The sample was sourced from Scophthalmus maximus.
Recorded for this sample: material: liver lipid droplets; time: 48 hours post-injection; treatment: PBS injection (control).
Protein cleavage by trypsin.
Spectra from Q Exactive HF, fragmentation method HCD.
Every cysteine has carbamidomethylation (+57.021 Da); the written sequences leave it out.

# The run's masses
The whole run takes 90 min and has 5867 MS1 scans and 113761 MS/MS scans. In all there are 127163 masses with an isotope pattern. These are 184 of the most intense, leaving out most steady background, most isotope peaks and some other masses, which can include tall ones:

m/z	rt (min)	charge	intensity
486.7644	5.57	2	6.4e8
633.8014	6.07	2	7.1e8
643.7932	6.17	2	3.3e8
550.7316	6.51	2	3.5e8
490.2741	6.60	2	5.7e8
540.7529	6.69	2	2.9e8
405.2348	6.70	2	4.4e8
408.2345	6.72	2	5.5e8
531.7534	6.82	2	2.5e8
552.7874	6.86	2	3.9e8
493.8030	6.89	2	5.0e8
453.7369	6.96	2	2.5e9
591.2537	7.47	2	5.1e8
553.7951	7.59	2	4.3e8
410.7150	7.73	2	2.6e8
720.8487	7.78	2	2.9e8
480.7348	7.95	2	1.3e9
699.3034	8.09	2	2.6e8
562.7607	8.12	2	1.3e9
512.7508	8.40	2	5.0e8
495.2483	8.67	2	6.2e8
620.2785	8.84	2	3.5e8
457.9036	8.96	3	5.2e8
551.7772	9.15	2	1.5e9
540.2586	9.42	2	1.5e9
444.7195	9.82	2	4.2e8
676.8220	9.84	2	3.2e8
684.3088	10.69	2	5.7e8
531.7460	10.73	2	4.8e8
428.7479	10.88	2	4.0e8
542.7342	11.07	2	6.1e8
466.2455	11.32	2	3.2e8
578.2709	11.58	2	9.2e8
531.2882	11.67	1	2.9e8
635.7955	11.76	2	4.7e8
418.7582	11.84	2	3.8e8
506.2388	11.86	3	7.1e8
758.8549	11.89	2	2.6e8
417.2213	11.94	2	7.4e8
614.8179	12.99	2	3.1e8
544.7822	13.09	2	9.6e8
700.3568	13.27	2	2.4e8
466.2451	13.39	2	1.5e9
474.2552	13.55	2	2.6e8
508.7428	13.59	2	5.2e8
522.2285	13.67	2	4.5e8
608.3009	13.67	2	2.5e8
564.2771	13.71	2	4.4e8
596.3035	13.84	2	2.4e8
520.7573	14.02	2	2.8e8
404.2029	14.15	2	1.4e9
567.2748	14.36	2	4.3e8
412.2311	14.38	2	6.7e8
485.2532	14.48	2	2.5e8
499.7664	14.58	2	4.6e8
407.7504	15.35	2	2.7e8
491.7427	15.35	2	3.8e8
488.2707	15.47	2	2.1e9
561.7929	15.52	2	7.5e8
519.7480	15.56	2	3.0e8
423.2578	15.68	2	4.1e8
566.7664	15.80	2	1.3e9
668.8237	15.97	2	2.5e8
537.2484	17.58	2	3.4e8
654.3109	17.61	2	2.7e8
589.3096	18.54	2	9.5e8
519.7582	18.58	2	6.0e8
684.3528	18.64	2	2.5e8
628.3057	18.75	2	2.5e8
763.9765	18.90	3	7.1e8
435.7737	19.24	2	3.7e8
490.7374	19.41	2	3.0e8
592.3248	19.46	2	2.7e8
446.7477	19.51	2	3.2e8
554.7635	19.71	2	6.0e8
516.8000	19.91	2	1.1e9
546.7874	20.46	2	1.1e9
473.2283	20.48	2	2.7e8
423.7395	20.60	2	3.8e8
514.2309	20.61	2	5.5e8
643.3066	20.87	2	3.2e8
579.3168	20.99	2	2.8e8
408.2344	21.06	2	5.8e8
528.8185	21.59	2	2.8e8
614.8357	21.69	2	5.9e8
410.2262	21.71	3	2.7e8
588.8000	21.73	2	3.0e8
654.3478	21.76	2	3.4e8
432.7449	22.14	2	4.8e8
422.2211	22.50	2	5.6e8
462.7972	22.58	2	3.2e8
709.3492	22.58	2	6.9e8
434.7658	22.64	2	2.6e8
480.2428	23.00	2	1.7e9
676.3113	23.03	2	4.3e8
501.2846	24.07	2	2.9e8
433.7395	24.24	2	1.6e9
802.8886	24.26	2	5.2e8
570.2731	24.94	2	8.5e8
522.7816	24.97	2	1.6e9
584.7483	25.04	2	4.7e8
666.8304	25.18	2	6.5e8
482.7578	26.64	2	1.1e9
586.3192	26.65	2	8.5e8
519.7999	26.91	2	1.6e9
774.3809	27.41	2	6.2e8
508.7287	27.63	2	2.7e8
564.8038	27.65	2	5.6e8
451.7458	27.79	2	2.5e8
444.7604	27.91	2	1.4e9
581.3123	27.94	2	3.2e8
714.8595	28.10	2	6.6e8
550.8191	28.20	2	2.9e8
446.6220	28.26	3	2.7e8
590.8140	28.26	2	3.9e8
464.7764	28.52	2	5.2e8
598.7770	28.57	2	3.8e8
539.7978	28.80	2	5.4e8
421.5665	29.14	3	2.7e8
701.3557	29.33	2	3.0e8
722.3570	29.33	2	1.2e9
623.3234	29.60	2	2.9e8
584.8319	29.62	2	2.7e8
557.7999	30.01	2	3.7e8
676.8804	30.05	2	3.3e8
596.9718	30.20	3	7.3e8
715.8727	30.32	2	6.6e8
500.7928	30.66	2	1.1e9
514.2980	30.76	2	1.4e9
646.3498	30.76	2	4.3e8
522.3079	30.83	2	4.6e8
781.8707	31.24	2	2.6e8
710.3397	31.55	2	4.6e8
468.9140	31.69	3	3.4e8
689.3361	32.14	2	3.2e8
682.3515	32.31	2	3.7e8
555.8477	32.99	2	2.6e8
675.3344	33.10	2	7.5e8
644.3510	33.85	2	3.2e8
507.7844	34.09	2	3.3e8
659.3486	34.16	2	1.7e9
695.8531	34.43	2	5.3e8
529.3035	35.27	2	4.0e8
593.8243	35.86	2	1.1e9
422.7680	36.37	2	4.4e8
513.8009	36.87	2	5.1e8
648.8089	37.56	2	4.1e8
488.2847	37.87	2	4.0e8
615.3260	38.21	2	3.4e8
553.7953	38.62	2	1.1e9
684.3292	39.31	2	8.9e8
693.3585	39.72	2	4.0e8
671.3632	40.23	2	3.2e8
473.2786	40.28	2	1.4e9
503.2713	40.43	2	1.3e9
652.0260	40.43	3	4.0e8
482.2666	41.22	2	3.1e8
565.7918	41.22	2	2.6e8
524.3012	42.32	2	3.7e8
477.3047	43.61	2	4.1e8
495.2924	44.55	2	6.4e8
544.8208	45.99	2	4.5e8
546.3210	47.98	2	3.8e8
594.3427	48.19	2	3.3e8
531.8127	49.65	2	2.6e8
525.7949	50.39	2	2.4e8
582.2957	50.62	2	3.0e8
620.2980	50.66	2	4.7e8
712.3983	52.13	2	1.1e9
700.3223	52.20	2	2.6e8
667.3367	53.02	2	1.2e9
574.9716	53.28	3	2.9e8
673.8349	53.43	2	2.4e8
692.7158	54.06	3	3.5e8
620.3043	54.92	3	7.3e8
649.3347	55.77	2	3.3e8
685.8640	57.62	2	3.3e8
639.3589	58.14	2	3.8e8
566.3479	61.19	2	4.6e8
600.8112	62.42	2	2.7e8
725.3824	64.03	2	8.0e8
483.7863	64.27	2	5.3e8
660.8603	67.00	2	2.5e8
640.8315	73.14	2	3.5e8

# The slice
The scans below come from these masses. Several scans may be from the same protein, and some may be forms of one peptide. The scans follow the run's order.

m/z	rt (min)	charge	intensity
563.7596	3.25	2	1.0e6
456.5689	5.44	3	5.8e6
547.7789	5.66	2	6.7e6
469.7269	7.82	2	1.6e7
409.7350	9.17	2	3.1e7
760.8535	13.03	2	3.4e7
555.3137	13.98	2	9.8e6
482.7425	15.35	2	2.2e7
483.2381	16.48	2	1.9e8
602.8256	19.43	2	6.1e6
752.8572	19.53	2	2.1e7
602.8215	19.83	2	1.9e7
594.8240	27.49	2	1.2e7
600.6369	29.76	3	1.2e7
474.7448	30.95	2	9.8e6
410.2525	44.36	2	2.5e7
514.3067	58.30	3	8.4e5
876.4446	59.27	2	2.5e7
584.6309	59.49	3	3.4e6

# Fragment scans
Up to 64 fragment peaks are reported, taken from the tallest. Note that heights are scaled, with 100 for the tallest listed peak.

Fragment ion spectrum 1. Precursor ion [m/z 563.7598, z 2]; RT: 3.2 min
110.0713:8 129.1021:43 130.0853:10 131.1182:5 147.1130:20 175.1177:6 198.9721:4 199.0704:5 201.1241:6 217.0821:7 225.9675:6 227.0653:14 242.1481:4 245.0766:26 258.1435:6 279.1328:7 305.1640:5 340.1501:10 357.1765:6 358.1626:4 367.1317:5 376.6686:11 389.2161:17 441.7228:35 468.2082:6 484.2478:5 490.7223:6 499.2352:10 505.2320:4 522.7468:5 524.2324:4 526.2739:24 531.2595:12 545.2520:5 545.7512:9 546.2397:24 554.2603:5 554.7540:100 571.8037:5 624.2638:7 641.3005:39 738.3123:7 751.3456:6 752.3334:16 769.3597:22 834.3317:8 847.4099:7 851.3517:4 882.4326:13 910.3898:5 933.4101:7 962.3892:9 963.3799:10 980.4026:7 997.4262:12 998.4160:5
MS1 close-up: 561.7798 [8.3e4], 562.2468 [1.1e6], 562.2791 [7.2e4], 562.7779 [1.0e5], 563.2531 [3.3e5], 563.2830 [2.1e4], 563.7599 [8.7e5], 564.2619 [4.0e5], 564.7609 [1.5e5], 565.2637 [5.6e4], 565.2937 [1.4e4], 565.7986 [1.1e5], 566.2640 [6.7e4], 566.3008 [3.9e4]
Identified fragments: 147.1130 y1 +K, 389.2161 y3 +NQ, 526.2739 y4 +H, 641.3005 y5 +D, 769.3597 y6 +Q, 882.4326 y7 +L, 441.7228 y7^2, 499.2352 y8^2 +D, 245.0766 b2 +ED, 358.1626 b3 +L, 738.3123 b6 +QDH, 980.4026 b8 +NQ, 129.1021 y1-H2O, 130.0853 y1-NH3, 258.1435 y2-NH3, 624.2638 y5-NH3, 751.3456 y6-H2O, 752.3334 y6-NH3, 376.6686 y6-NH3^2, 490.7223 y8-NH3^2, 227.0653 b2-H2O, 340.1501 b3-H2O, 468.2082 b4-H2O, 834.3317 b7-H2O, 962.3892 b8-H2O, 963.3799 b8-NH3, 217.0821 a2, 554.7540 precursor-H2O^2, 242.1481 LQ internal, 357.1765 DLQ internal, 110.0713 H immonium
Sequence: EDLQDHNQK (near certain)

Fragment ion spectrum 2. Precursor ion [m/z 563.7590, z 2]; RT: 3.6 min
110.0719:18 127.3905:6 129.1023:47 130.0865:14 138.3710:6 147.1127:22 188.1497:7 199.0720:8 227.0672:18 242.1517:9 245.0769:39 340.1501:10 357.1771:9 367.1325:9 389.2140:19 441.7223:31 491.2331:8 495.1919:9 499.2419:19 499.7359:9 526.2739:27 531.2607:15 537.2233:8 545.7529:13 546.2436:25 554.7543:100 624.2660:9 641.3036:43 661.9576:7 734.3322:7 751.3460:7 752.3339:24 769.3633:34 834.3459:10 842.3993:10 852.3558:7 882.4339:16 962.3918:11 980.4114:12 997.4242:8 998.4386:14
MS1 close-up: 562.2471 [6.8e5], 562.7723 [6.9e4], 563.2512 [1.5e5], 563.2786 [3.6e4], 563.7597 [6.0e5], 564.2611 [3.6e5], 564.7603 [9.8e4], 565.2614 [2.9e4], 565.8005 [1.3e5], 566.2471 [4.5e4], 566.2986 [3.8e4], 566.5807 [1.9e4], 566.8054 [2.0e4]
Same precursor as scan 1 and at about the same time. Shared peaks include that scan's y1, y3, y4, y5, y6, y7, y7^2 and y8^2.
Identified fragments: 147.1127 y1 +K, 389.2140 y3 +NQ, 526.2739 y4 +H, 641.3036 y5 +D, 769.3633 y6 +Q, 882.4339 y7 +L, 441.7223 y7^2, 499.2419 y8^2 +D, 245.0769 b2 +ED, 852.3558 b7, 980.4114 b8 +Q, 129.1023 y1-H2O, 130.0865 y1-NH3, 624.2660 y5-NH3, 751.3460 y6-H2O, 752.3339 y6-NH3, 227.0672 b2-H2O, 340.1501 b3-H2O, 834.3459 b7-H2O, 962.3918 b8-H2O, 554.7543 precursor-H2O^2, 242.1517 LQ internal, 357.1771 DLQ internal, 495.1919 QDHN internal, 110.0719 H immonium
Sequence: EDLQDHNQK (near certain)

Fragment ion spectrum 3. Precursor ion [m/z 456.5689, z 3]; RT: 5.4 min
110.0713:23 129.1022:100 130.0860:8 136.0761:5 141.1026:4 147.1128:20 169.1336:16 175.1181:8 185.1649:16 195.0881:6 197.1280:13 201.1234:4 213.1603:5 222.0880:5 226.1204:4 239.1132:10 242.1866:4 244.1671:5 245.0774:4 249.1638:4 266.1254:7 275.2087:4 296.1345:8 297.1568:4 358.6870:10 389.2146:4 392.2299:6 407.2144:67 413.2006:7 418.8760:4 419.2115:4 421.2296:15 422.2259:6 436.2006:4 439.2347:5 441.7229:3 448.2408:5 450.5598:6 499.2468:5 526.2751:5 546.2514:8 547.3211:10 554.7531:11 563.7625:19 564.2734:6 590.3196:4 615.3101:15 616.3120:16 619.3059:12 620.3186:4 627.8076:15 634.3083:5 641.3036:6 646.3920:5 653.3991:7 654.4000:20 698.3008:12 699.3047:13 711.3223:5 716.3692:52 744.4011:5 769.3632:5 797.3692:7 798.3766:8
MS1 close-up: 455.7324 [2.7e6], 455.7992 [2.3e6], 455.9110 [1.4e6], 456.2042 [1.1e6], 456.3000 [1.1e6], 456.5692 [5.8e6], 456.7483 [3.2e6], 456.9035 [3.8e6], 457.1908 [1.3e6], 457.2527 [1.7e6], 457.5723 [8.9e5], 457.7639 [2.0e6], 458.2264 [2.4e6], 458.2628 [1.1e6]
Against scan 1, the neutral mass is about 241.18 Da heavier. Recurring here: scan 1's y1, y3, y4, y5, y6, y7^2 and y8^2.
Identified fragments: 147.1128 y1 +K, 389.2146 y3 +NQ, 526.2751 y4 +H, 641.3036 y5 +D, 769.3632 y6 +Q, 441.7229 y7^2 +L, 499.2468 y8^2 +D, 563.7625 y9^2 +E, 627.8076 y10^2 +K, 418.8760 y10^3, 242.1866 b2 +LK, 129.1022 y1-H2O, 130.0860 y1-NH3, 554.7531 y9-H2O^2, 619.3059 y10-NH3^2, 413.2006 b7-NH3^2, 450.5598 precursor-H2O^3, 110.0713 H immonium, 419.2115 y10^3 M+1
Sequence: LKEDLQDHNQK (near certain)

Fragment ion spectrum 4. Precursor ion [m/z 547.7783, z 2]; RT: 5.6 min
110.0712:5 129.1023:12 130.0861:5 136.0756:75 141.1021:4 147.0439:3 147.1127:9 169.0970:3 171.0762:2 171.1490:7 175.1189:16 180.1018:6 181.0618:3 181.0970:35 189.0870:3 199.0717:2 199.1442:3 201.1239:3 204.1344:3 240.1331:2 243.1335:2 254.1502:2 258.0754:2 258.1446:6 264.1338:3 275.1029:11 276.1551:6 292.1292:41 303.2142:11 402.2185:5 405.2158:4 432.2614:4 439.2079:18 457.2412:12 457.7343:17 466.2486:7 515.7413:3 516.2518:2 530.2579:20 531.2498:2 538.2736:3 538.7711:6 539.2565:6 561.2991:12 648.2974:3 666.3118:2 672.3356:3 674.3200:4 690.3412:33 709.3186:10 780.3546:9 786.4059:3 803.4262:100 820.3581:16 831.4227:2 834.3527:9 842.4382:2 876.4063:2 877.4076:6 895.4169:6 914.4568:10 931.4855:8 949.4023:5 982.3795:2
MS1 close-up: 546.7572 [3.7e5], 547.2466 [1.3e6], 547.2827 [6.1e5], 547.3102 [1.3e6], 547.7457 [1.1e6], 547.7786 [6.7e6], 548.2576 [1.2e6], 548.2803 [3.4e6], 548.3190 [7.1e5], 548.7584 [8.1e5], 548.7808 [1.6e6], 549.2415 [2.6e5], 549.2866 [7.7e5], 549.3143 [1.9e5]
Identified fragments: 175.1189 y1 +R, 303.2142 y2 +K, 432.2614 y3 +E, 561.2991 y4 +E, 690.3412 y5 +E, 803.4262 y6 +L, 402.2185 y6^2, 931.4855 y7 +Q, 466.2486 y7^2, 292.1292 b2 +YQ, 405.2158 b3 +L, 672.3356 y5-H2O, 786.4059 y6-NH3, 914.4568 y7-NH3, 457.2412 y7-H2O^2, 457.7343 y7-NH3^2, 275.1029 b2-NH3, 264.1338 a2, 538.7711 precursor-H2O^2, 240.1331 EK-H2O internal, 243.1335 LE internal, 258.1446 EK internal, 136.0756 Y immonium
Sequence: YQLEEEKR (near certain)

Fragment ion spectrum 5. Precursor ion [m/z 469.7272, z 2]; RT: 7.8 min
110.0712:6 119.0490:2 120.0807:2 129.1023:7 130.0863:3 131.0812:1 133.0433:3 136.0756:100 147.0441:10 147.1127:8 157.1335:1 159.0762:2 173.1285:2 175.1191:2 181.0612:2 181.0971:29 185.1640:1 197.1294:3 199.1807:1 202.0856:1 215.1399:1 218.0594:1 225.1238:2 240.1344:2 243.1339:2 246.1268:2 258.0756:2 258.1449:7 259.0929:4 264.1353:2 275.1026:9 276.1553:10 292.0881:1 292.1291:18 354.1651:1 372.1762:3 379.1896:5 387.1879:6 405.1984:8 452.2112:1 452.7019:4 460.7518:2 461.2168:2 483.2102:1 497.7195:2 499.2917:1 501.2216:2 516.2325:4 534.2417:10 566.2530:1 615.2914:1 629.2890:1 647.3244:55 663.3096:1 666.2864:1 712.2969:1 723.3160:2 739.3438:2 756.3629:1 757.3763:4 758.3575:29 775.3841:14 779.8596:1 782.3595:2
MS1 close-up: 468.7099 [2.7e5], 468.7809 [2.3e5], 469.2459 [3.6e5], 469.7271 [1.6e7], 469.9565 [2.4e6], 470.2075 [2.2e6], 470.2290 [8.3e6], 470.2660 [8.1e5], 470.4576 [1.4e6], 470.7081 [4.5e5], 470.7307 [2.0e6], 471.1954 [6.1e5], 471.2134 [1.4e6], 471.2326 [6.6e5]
Compared with scan 4, the neutral mass is about 156.10 Da lighter. Shared peaks include scan 4's b2. Shifted by that mass: scan 4's y2 to 147.1127 (y1 here), y3 to 276.1553 (y2 here), y4 to 405.1984 (y3 here), y5 to 534.2417 (y4 here), y6 to 647.3244 (y5 here).
Identified fragments: 147.1127 y1 +K, 276.1553 y2 +E, 405.1984 y3 +E, 534.2417 y4 +E, 647.3244 y5 +L, 775.3841 y6 +Q, 292.1291 b2 +YQ, 129.1023 y1-H2O, 130.0863 y1-NH3, 258.1449 y2-H2O, 387.1879 y3-H2O, 516.2325 y4-H2O, 757.3763 y6-H2O, 758.3575 y6-NH3, 379.1896 y6-H2O^2, 275.1026 b2-NH3, 264.1353 a2, 461.2168 precursor-NH3^2, 215.1399 LE-CO internal, 225.1238 LE-H2O internal, 243.1339 LE internal, 259.0929 EE internal, 354.1651 LEE-H2O internal, 372.1762 LEE internal, 501.2216 LEEE internal, 136.0756 Y immonium
Sequence: YQLEEEK (near certain)

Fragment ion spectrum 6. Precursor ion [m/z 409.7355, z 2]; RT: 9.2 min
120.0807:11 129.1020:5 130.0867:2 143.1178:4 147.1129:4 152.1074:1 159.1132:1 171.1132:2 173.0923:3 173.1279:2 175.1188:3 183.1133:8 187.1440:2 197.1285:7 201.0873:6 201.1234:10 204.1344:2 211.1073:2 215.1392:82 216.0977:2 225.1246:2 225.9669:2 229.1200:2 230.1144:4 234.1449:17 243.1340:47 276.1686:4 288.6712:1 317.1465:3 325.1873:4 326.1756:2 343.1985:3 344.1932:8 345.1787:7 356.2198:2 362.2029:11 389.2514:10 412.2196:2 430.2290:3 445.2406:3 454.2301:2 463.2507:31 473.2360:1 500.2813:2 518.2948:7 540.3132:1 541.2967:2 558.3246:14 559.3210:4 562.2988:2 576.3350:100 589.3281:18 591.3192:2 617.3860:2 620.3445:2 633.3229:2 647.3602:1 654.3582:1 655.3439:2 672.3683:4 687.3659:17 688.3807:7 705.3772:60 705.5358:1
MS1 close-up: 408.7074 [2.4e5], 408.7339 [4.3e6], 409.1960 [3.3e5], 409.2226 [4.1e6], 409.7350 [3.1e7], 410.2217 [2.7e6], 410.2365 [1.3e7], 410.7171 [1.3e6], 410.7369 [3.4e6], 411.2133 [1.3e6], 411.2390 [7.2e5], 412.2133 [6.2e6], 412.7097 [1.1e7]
Identified fragments: 147.1129 y1 +K, 234.1449 y2 +S, 362.2029 y3 +Q, 463.2507 y4 +T, 576.3350 y5 +L, 288.6712 y5^2, 705.3772 y6 +E, 243.1340 b2 +LE, 356.2198 b3 +L, 129.1020 y1-H2O, 130.0867 y1-NH3, 344.1932 y3-H2O, 345.1787 y3-NH3, 445.2406 y4-H2O, 558.3246 y5-H2O, 687.3659 y6-H2O, 225.1246 b2-H2O, 215.1392 a2, 216.0977 QS internal, 230.1144 TQ internal, 317.1465 TQS internal, 325.1873 LTQ-H2O internal, 343.1985 LTQ internal, 430.2290 LTQS internal
Sequence: LELTQSK (very likely)

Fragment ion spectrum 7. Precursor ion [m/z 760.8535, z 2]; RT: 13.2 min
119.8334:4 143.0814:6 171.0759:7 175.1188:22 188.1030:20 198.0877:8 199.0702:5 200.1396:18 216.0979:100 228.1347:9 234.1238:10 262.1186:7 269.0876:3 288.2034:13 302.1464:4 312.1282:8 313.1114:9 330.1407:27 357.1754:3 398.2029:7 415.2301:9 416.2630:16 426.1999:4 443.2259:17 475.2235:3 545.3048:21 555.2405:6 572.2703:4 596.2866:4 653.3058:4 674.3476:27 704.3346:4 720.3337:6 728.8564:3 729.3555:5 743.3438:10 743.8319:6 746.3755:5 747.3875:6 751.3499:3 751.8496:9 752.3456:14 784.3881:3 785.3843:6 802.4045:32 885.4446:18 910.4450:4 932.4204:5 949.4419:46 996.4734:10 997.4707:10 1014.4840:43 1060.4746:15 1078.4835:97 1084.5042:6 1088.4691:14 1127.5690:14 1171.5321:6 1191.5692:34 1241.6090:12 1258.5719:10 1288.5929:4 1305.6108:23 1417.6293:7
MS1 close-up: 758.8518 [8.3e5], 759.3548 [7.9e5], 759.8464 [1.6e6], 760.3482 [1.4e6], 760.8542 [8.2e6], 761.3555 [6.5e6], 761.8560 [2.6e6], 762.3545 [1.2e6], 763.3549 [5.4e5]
Identified fragments: 175.1188 y1 +R, 288.2034 y2 +L, 416.2630 y3 +Q, 545.3048 y4 +E, 674.3476 y5 +E, 802.4045 y6 +Q, 949.4419 y7 +M[Oxidation], 475.2235 y7^2, 1078.4835 y8 +E, 1191.5692 y9 +I, 596.2866 y9^2, 1305.6108 y10 +N, 653.3058 y10^2, 216.0979 b2 +NT, 330.1407 b3 +N, 443.2259 b4 +I, 572.2703 b5 +E, 784.3881 y6-H2O, 785.3843 y6-NH3, 885.4446 y7-CH4SO, 932.4204 y7-NH3, 1014.4840 y8-CH4SO, 1060.4746 y8-H2O, 1127.5690 y9-CH4SO, 1241.6090 y10-CH4SO, 1288.5929 y10-NH3, 198.0877 b2-H2O, 199.0702 b2-NH3, 312.1282 b3-H2O, 313.1114 b3-NH3, 426.1999 b4-NH3, 555.2405 b5-NH3, 188.1030 a2, 302.1464 a3, 415.2301 a4, 728.8564 precursor-CH4SO^2, 751.8496 precursor-H2O^2, 752.3456 precursor-NH3^2, 200.1396 NI-CO internal, 228.1347 NI internal, 357.1754 NIE internal, 729.3555 precursor-CH4SO^2 M+1
Sequence: NTNIEM[Oxidation]QEEQLR (near certain)

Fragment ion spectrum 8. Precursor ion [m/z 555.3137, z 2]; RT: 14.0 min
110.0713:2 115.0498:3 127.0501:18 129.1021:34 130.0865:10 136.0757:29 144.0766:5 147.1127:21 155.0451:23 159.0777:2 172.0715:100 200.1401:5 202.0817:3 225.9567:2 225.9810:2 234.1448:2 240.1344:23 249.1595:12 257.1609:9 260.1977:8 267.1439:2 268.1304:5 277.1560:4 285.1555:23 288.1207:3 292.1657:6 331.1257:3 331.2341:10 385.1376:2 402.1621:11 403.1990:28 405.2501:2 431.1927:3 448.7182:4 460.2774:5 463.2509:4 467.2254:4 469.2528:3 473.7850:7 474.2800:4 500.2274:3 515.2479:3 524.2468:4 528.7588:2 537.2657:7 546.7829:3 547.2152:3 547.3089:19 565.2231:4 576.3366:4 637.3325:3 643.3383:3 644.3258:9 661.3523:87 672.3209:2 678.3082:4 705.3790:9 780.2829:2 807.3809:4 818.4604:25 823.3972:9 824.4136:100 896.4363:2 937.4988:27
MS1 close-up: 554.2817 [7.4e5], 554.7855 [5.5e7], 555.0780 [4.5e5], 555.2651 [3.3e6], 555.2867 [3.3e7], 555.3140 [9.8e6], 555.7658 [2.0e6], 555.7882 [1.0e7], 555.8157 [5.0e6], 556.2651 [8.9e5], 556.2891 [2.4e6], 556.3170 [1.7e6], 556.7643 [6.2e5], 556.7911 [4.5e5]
Relative to scan 6, the neutral mass is about 291.16 Da heavier. Recurring here: that scan's y1, y2, y4, y5 and y6.
Identified fragments: 147.1127 y1 +K, 234.1448 y2 +S, 463.2509 y4 +TQ, 576.3366 y5 +L, 705.3790 y6 +E, 818.4604 y7 +L, 473.7850 y8^2 +K, 292.1657 b2 +YK, 405.2501 b3 +L, 129.1021 y1-H2O, 130.0865 y1-NH3, 136.0757 Y immonium
Sequence: YKLELTQSK (near certain)

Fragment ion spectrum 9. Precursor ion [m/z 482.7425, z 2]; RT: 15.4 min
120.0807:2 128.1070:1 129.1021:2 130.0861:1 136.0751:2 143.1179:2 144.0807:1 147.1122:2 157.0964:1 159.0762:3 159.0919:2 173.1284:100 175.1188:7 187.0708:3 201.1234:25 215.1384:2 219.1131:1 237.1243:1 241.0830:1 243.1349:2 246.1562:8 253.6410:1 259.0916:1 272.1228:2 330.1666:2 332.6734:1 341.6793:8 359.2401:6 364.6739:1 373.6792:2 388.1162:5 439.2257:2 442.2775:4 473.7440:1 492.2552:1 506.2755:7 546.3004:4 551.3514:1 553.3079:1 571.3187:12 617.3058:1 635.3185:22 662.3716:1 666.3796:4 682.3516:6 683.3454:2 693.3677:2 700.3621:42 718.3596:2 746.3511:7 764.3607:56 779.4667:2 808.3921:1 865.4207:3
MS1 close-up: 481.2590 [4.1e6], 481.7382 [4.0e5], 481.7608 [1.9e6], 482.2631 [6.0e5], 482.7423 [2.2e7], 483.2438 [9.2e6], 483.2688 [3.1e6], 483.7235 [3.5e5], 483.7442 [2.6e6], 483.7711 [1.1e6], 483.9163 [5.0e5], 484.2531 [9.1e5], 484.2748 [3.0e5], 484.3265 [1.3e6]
Identified fragments: 175.1188 y1 +R, 246.1562 y2 +A, 359.2401 y3 +L, 506.2755 y4 +M[Oxidation], 253.6410 y4^2, 635.3185 y5 +E, 764.3607 y6 +E, 439.2257 y7^2 +L, 201.1234 b2 +SL, 330.1666 b3 +E, 442.2775 y4-CH4SO, 571.3187 y5-CH4SO, 617.3058 y5-H2O, 700.3621 y6-CH4SO, 746.3511 y6-H2O, 373.6792 y6-H2O^2, 173.1284 a2, 215.1384 LE-CO internal, 241.0830 EE-H2O internal, 243.1349 LE internal, 259.0916 EE internal
Sequence: SLEEM[Oxidation]LAR (near certain)
Looks chimeric with: VGDFGAVSGR, 2+, precursor 482.75. Ions: 157.0964 b2, 272.1228 b3, 546.3004 y6, 693.3677 y7, 808.3921 y8, 865.4207 y9

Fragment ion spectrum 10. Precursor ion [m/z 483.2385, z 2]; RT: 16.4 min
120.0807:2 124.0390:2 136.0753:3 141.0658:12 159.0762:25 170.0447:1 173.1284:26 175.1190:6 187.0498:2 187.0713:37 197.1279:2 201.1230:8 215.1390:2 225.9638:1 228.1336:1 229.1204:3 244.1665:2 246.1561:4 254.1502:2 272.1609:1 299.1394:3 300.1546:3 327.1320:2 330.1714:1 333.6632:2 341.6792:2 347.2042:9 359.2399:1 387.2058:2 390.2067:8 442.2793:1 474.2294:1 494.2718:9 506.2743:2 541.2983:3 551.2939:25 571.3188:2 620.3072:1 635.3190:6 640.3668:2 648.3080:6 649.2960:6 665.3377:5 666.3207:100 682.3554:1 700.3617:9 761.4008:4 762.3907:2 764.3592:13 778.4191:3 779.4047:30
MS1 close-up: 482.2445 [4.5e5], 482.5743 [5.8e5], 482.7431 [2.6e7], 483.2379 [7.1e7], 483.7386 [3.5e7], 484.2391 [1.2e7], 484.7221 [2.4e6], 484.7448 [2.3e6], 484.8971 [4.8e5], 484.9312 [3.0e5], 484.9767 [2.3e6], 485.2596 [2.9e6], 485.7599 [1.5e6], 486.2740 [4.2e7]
Identified fragments: 175.1190 y1 +R, 246.1561 y2 +A, 359.2399 y3 +L, 506.2743 y4 +M[Oxidation], 635.3190 y5 +E, 764.3592 y6 +E, 201.1230 b2 +SL, 442.2793 y4-CH4SO, 571.3188 y5-CH4SO, 700.3617 y6-CH4SO, 173.1284 a2, 474.2294 precursor-NH3^2
Sequence: SLEEM[Oxidation]LAR as its M+1 isotope (very likely)

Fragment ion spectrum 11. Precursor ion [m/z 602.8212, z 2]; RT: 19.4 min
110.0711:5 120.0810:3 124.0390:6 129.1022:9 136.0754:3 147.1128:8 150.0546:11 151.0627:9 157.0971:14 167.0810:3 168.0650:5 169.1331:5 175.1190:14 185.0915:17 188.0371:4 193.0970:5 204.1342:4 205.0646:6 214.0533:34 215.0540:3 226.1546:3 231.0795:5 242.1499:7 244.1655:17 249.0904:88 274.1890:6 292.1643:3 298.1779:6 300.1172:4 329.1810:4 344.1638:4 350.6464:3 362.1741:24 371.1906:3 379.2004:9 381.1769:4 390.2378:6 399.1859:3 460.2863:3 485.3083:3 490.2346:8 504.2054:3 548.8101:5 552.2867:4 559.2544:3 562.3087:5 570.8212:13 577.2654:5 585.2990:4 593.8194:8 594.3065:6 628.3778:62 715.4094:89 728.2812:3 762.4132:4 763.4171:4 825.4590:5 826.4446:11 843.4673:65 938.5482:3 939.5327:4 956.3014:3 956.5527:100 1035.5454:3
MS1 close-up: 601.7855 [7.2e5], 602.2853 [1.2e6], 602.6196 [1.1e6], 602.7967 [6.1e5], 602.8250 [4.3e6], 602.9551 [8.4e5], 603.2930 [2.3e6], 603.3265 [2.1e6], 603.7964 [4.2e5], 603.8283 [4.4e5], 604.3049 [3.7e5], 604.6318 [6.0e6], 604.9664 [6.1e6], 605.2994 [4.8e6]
Identified fragments: 175.1190 y1 +R, 274.1890 y2 +V, 460.2863 y4 +SV, 628.3778 y6 +PA, 715.4094 y7 +S, 843.4673 y8 +Q, 956.5527 y9 +L, 249.0904 b2 +TM[Oxidation], 362.1741 b3 +L, 490.2346 b4 +Q, 577.2654 b5 +S, 825.4590 y8-H2O, 826.4446 y8-NH3, 938.5482 y9-H2O, 939.5327 y9-NH3, 185.0915 b2-CH4SO, 231.0795 b2-H2O, 298.1779 b3-CH4SO, 344.1638 b3-H2O, 559.2544 b5-H2O, 570.8212 precursor-CH4SO^2, 593.8194 precursor-H2O^2, 594.3065 precursor-NH3^2, 242.1499 LQ internal, 329.1810 LQS internal
Sequence: TM[Oxidation]LQSPASVVR (near certain)

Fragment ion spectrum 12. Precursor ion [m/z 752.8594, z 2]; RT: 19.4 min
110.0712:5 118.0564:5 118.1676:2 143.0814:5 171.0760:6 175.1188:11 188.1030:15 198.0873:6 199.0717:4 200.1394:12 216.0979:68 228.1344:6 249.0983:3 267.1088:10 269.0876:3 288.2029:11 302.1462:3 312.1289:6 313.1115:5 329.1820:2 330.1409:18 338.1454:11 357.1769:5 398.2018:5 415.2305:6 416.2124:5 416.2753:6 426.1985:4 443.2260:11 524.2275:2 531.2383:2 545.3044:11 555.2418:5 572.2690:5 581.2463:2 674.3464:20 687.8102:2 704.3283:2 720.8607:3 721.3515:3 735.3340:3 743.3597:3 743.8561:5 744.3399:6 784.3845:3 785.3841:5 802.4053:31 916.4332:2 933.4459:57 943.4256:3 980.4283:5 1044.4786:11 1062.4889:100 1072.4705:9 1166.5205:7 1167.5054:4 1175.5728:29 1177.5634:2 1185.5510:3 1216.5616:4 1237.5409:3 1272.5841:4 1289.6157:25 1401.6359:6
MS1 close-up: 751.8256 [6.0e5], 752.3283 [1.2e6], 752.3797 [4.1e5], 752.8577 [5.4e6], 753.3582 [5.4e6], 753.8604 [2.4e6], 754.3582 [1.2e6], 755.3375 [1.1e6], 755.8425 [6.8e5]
Against scan 7, this peptide measures about 15.99 Da lighter. Shared peaks include scan 7's b3, b4, b5, y1, y2, y4, y5 and y6. Shifted by that mass: scan 7's y7 to 933.4459, y8 to 1062.4889, y9 to 1175.5728, y10 to 1289.6157.
Identified fragments: 175.1188 y1 +R, 288.2029 y2 +L, 545.3044 y4 +EQ, 674.3464 y5 +E, 802.4053 y6 +Q, 933.4459 y7 +M, 1062.4889 y8 +E, 1175.5728 y9 +I, 1289.6157 y10 +N, 216.0979 b2 +NT, 330.1409 b3 +N, 443.2260 b4 +I, 572.2690 b5 +E, 785.3841 y6-NH3, 1044.4786 y8-H2O, 1272.5841 y10-NH3, 198.0873 b2-H2O, 199.0717 b2-NH3, 312.1289 b3-H2O, 313.1115 b3-NH3, 426.1985 b4-NH3, 555.2418 b5-NH3, 188.1030 a2, 302.1462 a3, 415.2305 a4, 743.8561 precursor-H2O^2, 744.3399 precursor-NH3^2, 200.1394 NI-CO internal, 228.1344 NI internal, 329.1820 TNI internal, 357.1769 NIE internal
Sequence: NTNIEMQEEQLR (near certain)

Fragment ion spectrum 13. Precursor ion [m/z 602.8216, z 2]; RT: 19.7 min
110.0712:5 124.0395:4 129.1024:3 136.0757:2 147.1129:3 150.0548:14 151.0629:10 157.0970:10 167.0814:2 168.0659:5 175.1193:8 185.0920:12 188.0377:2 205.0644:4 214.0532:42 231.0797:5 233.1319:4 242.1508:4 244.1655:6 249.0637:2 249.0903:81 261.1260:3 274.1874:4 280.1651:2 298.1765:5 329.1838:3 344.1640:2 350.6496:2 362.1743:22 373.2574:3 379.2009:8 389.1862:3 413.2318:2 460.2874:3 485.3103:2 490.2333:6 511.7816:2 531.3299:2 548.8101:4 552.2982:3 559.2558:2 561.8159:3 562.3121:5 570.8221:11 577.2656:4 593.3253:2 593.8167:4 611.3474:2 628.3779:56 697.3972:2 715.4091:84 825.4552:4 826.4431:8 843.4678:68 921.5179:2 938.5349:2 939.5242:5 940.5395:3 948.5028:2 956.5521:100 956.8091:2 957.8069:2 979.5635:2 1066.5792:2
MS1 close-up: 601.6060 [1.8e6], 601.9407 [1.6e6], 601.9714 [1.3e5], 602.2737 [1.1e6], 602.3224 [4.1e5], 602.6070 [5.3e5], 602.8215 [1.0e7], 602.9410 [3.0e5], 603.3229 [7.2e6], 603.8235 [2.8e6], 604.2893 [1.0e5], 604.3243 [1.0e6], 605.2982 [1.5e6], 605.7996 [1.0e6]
The same precursor as scan 11 and at about the same time. Shared peaks include that scan's b5, y1, y2, y4, y6, y7, y8 and y9.
Identified fragments: 175.1193 y1 +R, 274.1874 y2 +V, 373.2574 y3 +V, 460.2874 y4 +S, 531.3299 y5 +A, 628.3779 y6 +P, 715.4091 y7 +S, 843.4678 y8 +Q, 956.5521 y9 +L, 552.2982 y10^2 +M[Oxidation], 249.0903 b2 +TM[Oxidation], 362.1743 b3 +L, 490.2333 b4 +Q, 577.2656 b5 +S, 611.3474 y6-NH3, 697.3972 y7-H2O, 825.4552 y8-H2O, 826.4431 y8-NH3, 413.2318 y8-H2O^2, 938.5349 y9-H2O, 939.5242 y9-NH3, 185.0920 b2-CH4SO, 231.0797 b2-H2O, 298.1765 b3-CH4SO, 344.1640 b3-H2O, 559.2558 b5-H2O, 570.8221 precursor-CH4SO^2, 593.8167 precursor-H2O^2, 233.1319 M[Oxidation]L-CO internal, 242.1508 LQ internal, 261.1260 M[Oxidation]L internal, 329.1838 LQS internal, 389.1862 M[Oxidation]LQ internal
Sequence: TM[Oxidation]LQSPASVVR (near certain)

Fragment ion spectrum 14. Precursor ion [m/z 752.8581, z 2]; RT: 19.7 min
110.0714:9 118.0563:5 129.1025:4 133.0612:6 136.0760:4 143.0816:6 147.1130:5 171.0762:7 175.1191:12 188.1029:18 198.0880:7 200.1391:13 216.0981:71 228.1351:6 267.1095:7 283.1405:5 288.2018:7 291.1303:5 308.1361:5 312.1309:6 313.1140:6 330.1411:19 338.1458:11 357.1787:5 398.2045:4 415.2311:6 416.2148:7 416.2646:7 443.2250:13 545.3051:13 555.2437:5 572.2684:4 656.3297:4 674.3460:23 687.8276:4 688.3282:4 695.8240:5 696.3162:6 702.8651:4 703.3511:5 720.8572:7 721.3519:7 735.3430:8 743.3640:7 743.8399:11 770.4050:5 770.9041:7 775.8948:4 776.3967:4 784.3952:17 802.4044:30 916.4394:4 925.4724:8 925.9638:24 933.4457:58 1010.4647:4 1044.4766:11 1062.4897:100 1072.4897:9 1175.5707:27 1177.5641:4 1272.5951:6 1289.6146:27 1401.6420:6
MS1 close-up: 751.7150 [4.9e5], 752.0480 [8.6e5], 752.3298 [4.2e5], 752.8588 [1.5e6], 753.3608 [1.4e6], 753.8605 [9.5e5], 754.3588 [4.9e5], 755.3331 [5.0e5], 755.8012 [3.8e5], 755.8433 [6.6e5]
The same precursor as scan 12 and at about the same time. The peaks in common include that scan's y2, y4, y5, y6, y7, y8, y9 and y10.
Identified fragments: 175.1191 y1 +R, 288.2018 y2 +L, 416.2646 y3 +Q, 545.3051 y4 +E, 674.3460 y5 +E, 802.4044 y6 +Q, 933.4457 y7 +M, 1062.4897 y8 +E, 1175.5707 y9 +I, 1289.6146 y10 +N, 216.0981 b2 +NT, 330.1411 b3 +N, 443.2250 b4 +I, 572.2684 b5 +E, 656.3297 y5-H2O, 784.3952 y6-H2O, 1044.4766 y8-H2O, 1272.5951 y10-NH3, 198.0880 b2-H2O, 312.1309 b3-H2O, 313.1140 b3-NH3, 555.2437 b5-NH3, 188.1029 a2, 415.2311 a4, 200.1391 NI-CO internal, 228.1351 NI internal, 357.1787 NIE internal
Sequence: NTNIEMQEEQLR (near certain)

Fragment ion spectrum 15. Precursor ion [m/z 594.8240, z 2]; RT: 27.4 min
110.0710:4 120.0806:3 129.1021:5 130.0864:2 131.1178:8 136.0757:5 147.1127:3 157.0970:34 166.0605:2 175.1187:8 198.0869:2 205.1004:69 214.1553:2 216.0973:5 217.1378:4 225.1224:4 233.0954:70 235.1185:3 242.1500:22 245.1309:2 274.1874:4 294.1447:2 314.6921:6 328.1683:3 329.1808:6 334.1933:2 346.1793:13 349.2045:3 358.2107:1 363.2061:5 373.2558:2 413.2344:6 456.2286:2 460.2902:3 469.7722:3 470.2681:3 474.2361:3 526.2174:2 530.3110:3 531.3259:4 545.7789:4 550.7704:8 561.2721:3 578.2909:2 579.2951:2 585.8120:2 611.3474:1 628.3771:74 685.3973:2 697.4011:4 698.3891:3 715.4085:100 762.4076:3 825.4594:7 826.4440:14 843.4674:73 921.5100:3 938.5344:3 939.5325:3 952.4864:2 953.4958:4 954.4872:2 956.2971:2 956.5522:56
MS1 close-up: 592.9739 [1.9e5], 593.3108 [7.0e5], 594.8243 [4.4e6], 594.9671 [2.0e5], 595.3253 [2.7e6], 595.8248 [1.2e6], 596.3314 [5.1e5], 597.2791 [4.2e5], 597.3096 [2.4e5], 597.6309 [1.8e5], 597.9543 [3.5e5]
Against scan 11, the neutral mass is about 15.99 Da lighter. The peaks in common include that scan's y1, y2, y4, y6, y7, y8 and y9. Moved by the same mass: that scan's b2 to 233.0954, b3 to 346.1793, b4 to 474.2361, b5 to 561.2721.
Identified fragments: 175.1187 y1 +R, 274.1874 y2 +V, 373.2558 y3 +V, 460.2902 y4 +S, 531.3259 y5 +A, 628.3771 y6 +P, 314.6921 y6^2, 715.4085 y7 +S, 358.2107 y7^2, 843.4674 y8 +Q, 956.5522 y9 +L, 233.0954 b2 +TM, 346.1793 b3 +L, 474.2361 b4 +Q, 561.2721 b5 +S, 611.3474 y6-NH3, 697.4011 y7-H2O, 698.3891 y7-NH3, 349.2045 y7-H2O^2, 825.4594 y8-H2O, 826.4440 y8-NH3, 413.2344 y8-H2O^2, 938.5344 y9-H2O, 939.5325 y9-NH3, 469.7722 y9-H2O^2, 470.2681 y9-NH3^2, 328.1683 b3-H2O, 456.2286 b4-H2O, 205.1004 a2, 198.0869 QS-H2O internal, 214.1553 LQ-CO internal, 216.0973 QS internal, 217.1378 ML-CO internal, 242.1500 LQ internal, 245.1309 ML internal, 329.1808 LQS internal
Sequence: TMLQSPASVVR (near certain)

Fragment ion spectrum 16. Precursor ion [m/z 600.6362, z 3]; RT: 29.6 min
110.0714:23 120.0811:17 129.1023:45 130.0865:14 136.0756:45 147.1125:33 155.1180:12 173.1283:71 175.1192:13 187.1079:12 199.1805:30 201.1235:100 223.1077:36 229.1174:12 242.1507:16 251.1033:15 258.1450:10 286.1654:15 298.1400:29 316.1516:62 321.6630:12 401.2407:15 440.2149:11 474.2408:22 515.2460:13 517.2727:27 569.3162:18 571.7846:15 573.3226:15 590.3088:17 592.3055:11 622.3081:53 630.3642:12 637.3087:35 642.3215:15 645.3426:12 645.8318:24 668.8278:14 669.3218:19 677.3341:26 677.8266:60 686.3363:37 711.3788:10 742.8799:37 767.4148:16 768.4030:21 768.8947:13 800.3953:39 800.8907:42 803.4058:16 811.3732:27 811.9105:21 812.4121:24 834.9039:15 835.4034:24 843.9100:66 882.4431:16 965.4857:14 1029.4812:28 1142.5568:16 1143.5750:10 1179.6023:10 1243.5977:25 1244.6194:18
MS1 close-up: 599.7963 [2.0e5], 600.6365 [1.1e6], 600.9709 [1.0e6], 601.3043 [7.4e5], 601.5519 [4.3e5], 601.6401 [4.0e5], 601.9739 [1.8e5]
Identified fragments: 147.1125 y1 +K, 517.2727 y4 +NQQ, 630.3642 y5 +L, 767.4148 y6 +H, 882.4431 y7 +D, 1029.4812 y8 +M[Oxidation], 515.2460 y8^2, 1142.5568 y9 +L, 571.7846 y9^2, 1243.5977 y10 +T, 622.3081 y10^2, 686.3363 y11^2 +Q, 742.8799 y12^2 +I, 800.3953 y13^2 +D, 843.9100 y14^2 +S, 201.1235 b2 +LS, 316.1516 b3 +D, 642.3215 b11^2, 129.1023 y1-H2O, 130.0865 y1-NH3, 258.1450 y2-NH3, 965.4857 y8-CH4SO, 590.3088 y10-CH4SO^2, 677.3341 y11-H2O^2, 677.8266 y11-NH3^2, 811.9105 y14-CH4SO^2, 834.9039 y14-H2O^2, 835.4034 y14-NH3^2, 298.1400 b3-H2O, 173.1283 a2, 229.1174 DI internal, 242.1507 IQ internal, 110.0714 H immonium, 800.8907 y13^2 M+1, 812.4121 y14-CH4SO^2 M+1
Sequence: LSDIQTLM[Oxidation]DHLNQQK (near certain)

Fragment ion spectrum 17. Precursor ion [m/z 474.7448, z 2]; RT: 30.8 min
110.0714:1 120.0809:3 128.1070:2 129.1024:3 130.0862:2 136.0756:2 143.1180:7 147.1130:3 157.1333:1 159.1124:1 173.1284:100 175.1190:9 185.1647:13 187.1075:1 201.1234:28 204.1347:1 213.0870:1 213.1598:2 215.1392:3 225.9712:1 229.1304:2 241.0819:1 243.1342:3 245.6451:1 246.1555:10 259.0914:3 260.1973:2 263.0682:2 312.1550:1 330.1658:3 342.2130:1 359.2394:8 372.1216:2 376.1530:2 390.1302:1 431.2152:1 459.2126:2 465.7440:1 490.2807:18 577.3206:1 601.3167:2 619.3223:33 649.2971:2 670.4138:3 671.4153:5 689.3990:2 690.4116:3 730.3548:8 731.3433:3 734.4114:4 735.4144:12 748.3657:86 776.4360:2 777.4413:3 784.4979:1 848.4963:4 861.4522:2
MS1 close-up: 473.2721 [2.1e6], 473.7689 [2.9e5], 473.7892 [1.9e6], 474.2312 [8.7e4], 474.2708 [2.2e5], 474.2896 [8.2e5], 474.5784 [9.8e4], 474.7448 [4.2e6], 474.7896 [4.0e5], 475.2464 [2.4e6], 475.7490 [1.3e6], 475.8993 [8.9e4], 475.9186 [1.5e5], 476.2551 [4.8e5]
Against scan 9, the neutral mass is about 16.00 Da lighter. The peaks in common include scan 9's b2, b3, y1, y2 and y3. Moved by the same mass, divided by the ion's charge: scan 9's y4 to 490.2807, y4^2 to 245.6451, y5 to 619.3223, y6 to 748.3657.
Identified fragments: 175.1190 y1 +R, 246.1555 y2 +A, 359.2394 y3 +L, 490.2807 y4 +M, 245.6451 y4^2, 619.3223 y5 +E, 748.3657 y6 +E, 861.4522 y7 +L, 201.1234 b2 +SL, 330.1658 b3 +E, 459.2126 b4 +E, 229.1304 y2-NH3, 342.2130 y3-NH3, 601.3167 y5-H2O, 730.3548 y6-H2O, 731.3433 y6-NH3, 312.1550 b3-H2O, 173.1284 a2, 431.2152 a4, 465.7440 precursor-H2O^2, 215.1392 LE-CO internal, 241.0819 EE-H2O internal, 243.1342 LE internal, 259.0914 EE internal, 372.1216 EEM-H2O internal, 390.1302 EEM internal
Sequence: SLEEMLAR (near certain)

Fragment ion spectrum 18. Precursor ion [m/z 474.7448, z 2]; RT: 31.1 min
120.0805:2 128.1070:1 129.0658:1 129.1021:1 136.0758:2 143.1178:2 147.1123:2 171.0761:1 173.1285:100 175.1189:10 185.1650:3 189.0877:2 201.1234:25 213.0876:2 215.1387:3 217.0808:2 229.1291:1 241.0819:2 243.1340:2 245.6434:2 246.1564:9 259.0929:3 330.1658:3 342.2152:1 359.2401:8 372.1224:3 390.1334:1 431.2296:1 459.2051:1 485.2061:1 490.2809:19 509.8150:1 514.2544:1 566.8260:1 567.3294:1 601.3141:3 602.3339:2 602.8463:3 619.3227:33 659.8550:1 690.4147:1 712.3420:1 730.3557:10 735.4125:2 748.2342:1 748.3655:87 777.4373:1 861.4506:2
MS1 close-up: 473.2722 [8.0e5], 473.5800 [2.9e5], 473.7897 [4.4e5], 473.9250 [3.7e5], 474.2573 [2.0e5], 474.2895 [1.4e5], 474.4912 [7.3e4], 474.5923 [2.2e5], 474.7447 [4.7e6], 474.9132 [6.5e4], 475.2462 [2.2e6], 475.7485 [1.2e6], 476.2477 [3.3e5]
Same precursor as scan 17 and at about the same time. Shared peaks include that scan's y1, y2, y3, y4, y4^2, y5, y6 and y7.
Identified fragments: 175.1189 y1 +R, 246.1564 y2 +A, 359.2401 y3 +L, 490.2809 y4 +M, 245.6434 y4^2, 619.3227 y5 +E, 748.3655 y6 +E, 861.4506 y7 +L, 431.2296 y7^2, 201.1234 b2 +SL, 330.1658 b3 +E, 459.2051 b4 +E, 229.1291 y2-NH3, 342.2152 y3-NH3, 601.3141 y5-H2O, 730.3557 y6-H2O, 173.1285 a2, 215.1387 LE-CO internal, 241.0819 EE-H2O internal, 243.1340 LE internal, 259.0929 EE internal, 372.1224 EEM-H2O internal, 390.1334 EEM internal
Sequence: SLEEMLAR (near certain)

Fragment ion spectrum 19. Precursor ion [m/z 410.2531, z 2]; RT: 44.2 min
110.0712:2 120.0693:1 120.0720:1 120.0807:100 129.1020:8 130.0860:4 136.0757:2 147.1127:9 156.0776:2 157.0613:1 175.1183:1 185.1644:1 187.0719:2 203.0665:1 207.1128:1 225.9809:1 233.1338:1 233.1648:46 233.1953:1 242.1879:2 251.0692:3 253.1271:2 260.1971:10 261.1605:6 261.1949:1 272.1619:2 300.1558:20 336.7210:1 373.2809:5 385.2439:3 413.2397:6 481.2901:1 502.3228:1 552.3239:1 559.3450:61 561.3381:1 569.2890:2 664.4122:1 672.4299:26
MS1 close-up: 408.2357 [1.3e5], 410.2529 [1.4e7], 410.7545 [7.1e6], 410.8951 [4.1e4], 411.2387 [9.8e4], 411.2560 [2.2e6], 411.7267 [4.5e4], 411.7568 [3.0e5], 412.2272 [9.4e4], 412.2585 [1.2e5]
Identified fragments: 147.1127 y1 +K, 260.1971 y2 +L, 373.2809 y3 +L, 502.3228 y4 +E, 559.3450 y5 +G, 672.4299 y6 +L, 336.7210 y6^2, 261.1605 b2 +FL, 129.1020 y1-H2O, 130.0860 y1-NH3, 242.1879 y2-H2O, 233.1648 a2, 187.0719 GE internal, 300.1558 LGE internal, 413.2397 LGEL internal, 120.0807 F immonium
Sequence: FLGELLK (near certain)

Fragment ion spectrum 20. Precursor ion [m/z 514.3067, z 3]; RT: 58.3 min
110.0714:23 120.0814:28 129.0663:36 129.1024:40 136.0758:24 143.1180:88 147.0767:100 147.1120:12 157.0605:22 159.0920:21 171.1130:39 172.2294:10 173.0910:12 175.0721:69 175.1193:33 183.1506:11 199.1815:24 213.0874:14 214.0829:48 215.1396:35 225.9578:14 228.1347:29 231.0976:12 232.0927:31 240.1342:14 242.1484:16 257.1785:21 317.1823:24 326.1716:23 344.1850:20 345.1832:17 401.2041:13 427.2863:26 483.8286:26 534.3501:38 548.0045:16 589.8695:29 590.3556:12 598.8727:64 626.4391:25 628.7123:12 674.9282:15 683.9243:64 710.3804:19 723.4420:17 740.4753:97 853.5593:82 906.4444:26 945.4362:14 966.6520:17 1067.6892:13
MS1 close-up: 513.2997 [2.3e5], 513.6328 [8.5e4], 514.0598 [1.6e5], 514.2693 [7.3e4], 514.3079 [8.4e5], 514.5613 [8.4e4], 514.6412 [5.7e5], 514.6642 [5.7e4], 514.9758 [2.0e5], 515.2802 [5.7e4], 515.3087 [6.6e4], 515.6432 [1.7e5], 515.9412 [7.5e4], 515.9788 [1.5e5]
Identified fragments: 175.1193 y1 +R, 257.1785 y4^2 +PIK, 626.4391 y5 +I, 740.4753 y6 +N, 853.5593 y7 +L, 427.2863 y7^2, 966.6520 y8 +L, 483.8286 y8^2, 1067.6892 y9 +T, 534.3501 y9^2, 598.8727 y10^2 +E, 683.9243 y12^2 +GL, 175.0721 b2 +SS, 232.0927 b3 +G, 345.1832 b4 +L, 723.4420 y6-NH3, 589.8695 y10-H2O^2, 590.3556 y10-NH3^2, 674.9282 y12-H2O^2, 157.0605 b2-H2O, 214.0829 b3-H2O, 147.0767 a2, 317.1823 a4, 143.1180 GL-CO internal, 171.1130 GL internal, 213.0874 ET-H2O internal, 215.1396 TL internal, 228.1347 LN internal, 231.0976 ET internal, 326.1716 LET-H2O internal, 344.1850 LET internal, 401.2041 GLET internal
Sequence: SSGLETLLNIPIKR (near certain)

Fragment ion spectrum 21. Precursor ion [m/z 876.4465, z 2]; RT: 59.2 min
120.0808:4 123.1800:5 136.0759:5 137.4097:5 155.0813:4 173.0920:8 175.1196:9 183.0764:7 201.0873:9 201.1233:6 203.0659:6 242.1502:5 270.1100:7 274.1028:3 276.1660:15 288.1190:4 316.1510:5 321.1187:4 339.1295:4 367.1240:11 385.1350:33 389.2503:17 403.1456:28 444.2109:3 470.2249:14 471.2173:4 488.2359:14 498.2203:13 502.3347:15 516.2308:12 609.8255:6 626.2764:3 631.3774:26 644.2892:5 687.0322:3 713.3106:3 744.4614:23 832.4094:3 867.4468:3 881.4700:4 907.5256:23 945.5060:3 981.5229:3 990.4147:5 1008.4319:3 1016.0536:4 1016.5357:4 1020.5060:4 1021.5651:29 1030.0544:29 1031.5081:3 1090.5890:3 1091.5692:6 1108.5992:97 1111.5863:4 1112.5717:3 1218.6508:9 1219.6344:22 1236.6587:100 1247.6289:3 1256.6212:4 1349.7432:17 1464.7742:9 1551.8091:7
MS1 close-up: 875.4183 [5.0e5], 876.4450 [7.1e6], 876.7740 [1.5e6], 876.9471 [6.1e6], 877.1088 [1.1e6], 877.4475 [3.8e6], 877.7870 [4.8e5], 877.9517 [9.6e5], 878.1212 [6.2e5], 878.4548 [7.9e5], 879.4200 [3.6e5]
Identified fragments: 175.1196 y1 +R, 276.1660 y2 +T, 389.2503 y3 +L, 502.3347 y4 +L, 631.3774 y5 +E, 744.4614 y6 +I, 907.5256 y7 +Y, 1021.5651 y8 +N, 1108.5992 y9 +S, 1236.6587 y10 +Q, 1349.7432 y11 +I, 1464.7742 y12 +D, 1551.8091 y13 +S, 201.0873 b2 +EA, 288.1190 b3 +S, 403.1456 b4 +D, 516.2308 b5 +I, 644.2892 b6 +Q, 1008.4319 b9 +SNY, 1090.5890 y9-H2O, 1091.5692 y9-NH3, 1218.6508 y10-H2O, 1219.6344 y10-NH3, 609.8255 y10-H2O^2, 183.0764 b2-H2O, 270.1100 b3-H2O, 385.1350 b4-H2O, 498.2203 b5-H2O, 626.2764 b6-H2O, 713.3106 b7-H2O, 990.4147 b9-H2O, 173.0920 a2, 488.2359 a5, 867.4468 precursor-H2O^2, 203.0659 SD internal, 242.1502 IQ internal, 274.1028 ASD internal, 316.1510 SDI internal, 444.2109 SDIQ internal, 136.0759 Y immonium
Sequence: EASDIQSNYIELLTR (near certain)

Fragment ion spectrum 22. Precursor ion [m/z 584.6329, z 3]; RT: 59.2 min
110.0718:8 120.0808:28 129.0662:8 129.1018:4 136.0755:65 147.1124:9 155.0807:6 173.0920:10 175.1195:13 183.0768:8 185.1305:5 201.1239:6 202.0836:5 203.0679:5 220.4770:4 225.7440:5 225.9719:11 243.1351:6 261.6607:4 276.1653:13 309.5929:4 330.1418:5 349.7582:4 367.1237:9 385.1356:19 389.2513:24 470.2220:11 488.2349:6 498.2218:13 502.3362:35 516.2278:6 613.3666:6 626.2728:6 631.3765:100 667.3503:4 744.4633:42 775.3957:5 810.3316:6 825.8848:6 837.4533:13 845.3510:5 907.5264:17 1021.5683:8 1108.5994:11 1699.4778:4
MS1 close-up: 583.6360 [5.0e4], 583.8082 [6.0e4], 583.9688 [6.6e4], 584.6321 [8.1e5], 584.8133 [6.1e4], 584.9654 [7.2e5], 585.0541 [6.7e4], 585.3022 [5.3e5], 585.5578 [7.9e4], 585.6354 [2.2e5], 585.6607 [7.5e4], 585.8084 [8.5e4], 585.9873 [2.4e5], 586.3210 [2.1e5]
Same neutral mass as scan 21, at another charge and at about the same time. The peaks in common include that scan's y2, y3, y4, y5, y6, y7, y8 and y9.
Identified fragments: 175.1195 y1 +R, 276.1653 y2 +T, 389.2513 y3 +L, 502.3362 y4 +L, 631.3765 y5 +E, 744.4633 y6 +I, 907.5264 y7 +Y, 1021.5683 y8 +N, 1108.5994 y9 +S, 516.2278 b5, 613.3666 y5-H2O, 183.0768 b2-H2O, 385.1356 b4-H2O, 498.2218 b5-H2O, 626.2728 b6-H2O, 173.0920 a2, 488.2349 a5, 202.0836 SN internal, 203.0679 SD internal, 243.1351 IE internal, 330.1418 QSN internal, 136.0755 Y immonium
Sequence: EASDIQSNYIELLTR (near certain)

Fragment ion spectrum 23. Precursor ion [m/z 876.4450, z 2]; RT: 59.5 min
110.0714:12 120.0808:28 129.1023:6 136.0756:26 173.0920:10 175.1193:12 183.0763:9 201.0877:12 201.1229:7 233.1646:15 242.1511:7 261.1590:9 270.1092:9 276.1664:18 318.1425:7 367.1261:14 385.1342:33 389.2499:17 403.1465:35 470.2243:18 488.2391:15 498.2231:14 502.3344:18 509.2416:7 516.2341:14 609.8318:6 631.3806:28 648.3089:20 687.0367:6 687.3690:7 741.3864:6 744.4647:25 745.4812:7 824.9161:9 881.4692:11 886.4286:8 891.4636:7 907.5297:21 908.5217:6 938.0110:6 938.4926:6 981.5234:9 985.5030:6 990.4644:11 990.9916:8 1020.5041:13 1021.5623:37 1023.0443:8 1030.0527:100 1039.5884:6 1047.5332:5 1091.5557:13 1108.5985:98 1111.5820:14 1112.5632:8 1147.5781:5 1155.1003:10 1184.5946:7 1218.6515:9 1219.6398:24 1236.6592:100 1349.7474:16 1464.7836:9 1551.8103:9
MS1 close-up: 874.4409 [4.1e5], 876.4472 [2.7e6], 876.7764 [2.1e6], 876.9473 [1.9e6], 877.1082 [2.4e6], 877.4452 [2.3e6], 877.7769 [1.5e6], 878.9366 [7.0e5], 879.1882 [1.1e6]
The same neutral mass as scan 22, in a different charge state and at about the same time. Shared peaks include scan 22's y2, y3, y4, y5, y6, y7, y8 and y9.
Identified fragments: 175.1193 y1 +R, 276.1664 y2 +T, 389.2499 y3 +L, 502.3344 y4 +L, 631.3806 y5 +E, 744.4647 y6 +I, 907.5297 y7 +Y, 1021.5623 y8 +N, 1108.5985 y9 +S, 1236.6592 y10 +Q, 1349.7474 y11 +I, 1464.7836 y12 +D, 1551.8103 y13 +S, 201.0877 b2 +EA, 403.1465 b4 +SD, 516.2341 b5 +I, 1091.5557 y9-NH3, 1218.6515 y10-H2O, 1219.6398 y10-NH3, 609.8318 y10-H2O^2, 183.0763 b2-H2O, 270.1092 b3-H2O, 385.1342 b4-H2O, 498.2231 b5-H2O, 173.0920 a2, 488.2391 a5, 242.1511 IQ internal, 136.0756 Y immonium
Sequence: EASDIQSNYIELLTR (near certain)

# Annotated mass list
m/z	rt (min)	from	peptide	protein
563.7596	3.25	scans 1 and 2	EDLQDHNQK	Putative desmoplakin (A0A2U9BJ22)
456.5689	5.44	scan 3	LKEDLQDHNQK	Putative desmoplakin (A0A2U9BJ22)
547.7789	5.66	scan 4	YQLEEEKR	Putative desmoplakin (A0A2U9BJ22)
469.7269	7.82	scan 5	YQLEEEK	Putative desmoplakin (A0A2U9BJ22)
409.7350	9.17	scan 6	LELTQSK	Putative desmoplakin (A0A2U9BJ22)
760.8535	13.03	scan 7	NTNIEM[Oxidation]QEEQLR	Putative desmoplakin (A0A2U9BJ22)
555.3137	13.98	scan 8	YKLELTQSK	Putative desmoplakin (A0A2U9BJ22)
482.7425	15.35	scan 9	SLEEM[Oxidation]LAR	Putative desmoplakin (A0A2U9BJ22)
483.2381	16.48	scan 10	SLEEM[Oxidation]LAR as its M+1 isotope	Putative desmoplakin (A0A2U9BJ22)
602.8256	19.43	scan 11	TM[Oxidation]LQSPASVVR	Putative desmoplakin (A0A2U9BJ22)
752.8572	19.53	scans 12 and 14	NTNIEMQEEQLR	Putative desmoplakin (A0A2U9BJ22)
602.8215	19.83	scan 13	TM[Oxidation]LQSPASVVR	Putative desmoplakin (A0A2U9BJ22)
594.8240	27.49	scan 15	TMLQSPASVVR	Putative desmoplakin (A0A2U9BJ22)
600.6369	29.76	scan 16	LSDIQTLM[Oxidation]DHLNQQK	Putative desmoplakin (A0A2U9BJ22)
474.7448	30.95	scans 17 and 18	SLEEMLAR	Putative desmoplakin (A0A2U9BJ22)
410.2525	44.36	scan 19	FLGELLK	Putative desmoplakin (A0A2U9BJ22)
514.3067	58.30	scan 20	SSGLETLLNIPIKR	Putative desmoplakin (A0A2U9BJ22)
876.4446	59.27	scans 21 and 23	EASDIQSNYIELLTR	Putative desmoplakin (A0A2U9BJ22)
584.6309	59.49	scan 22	EASDIQSNYIELLTR	Putative desmoplakin (A0A2U9BJ22)

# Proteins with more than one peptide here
- Scans 1, 2, 3, 4, 5, 6, 7, 8, 9, 10, 11, 12, 13, 14, 15, 16, 17, 18, 19, 20, 21, 22 and 23: 13 peptides of Putative desmoplakin (SMAX5B_006357, A0A2U9BJ22). These scans cover residues 905-919, 957-981, 983-997, 1004-1010, 1019-1030, 1032-1042, 1045-1061 and 1079-1086 of its 2662 residues.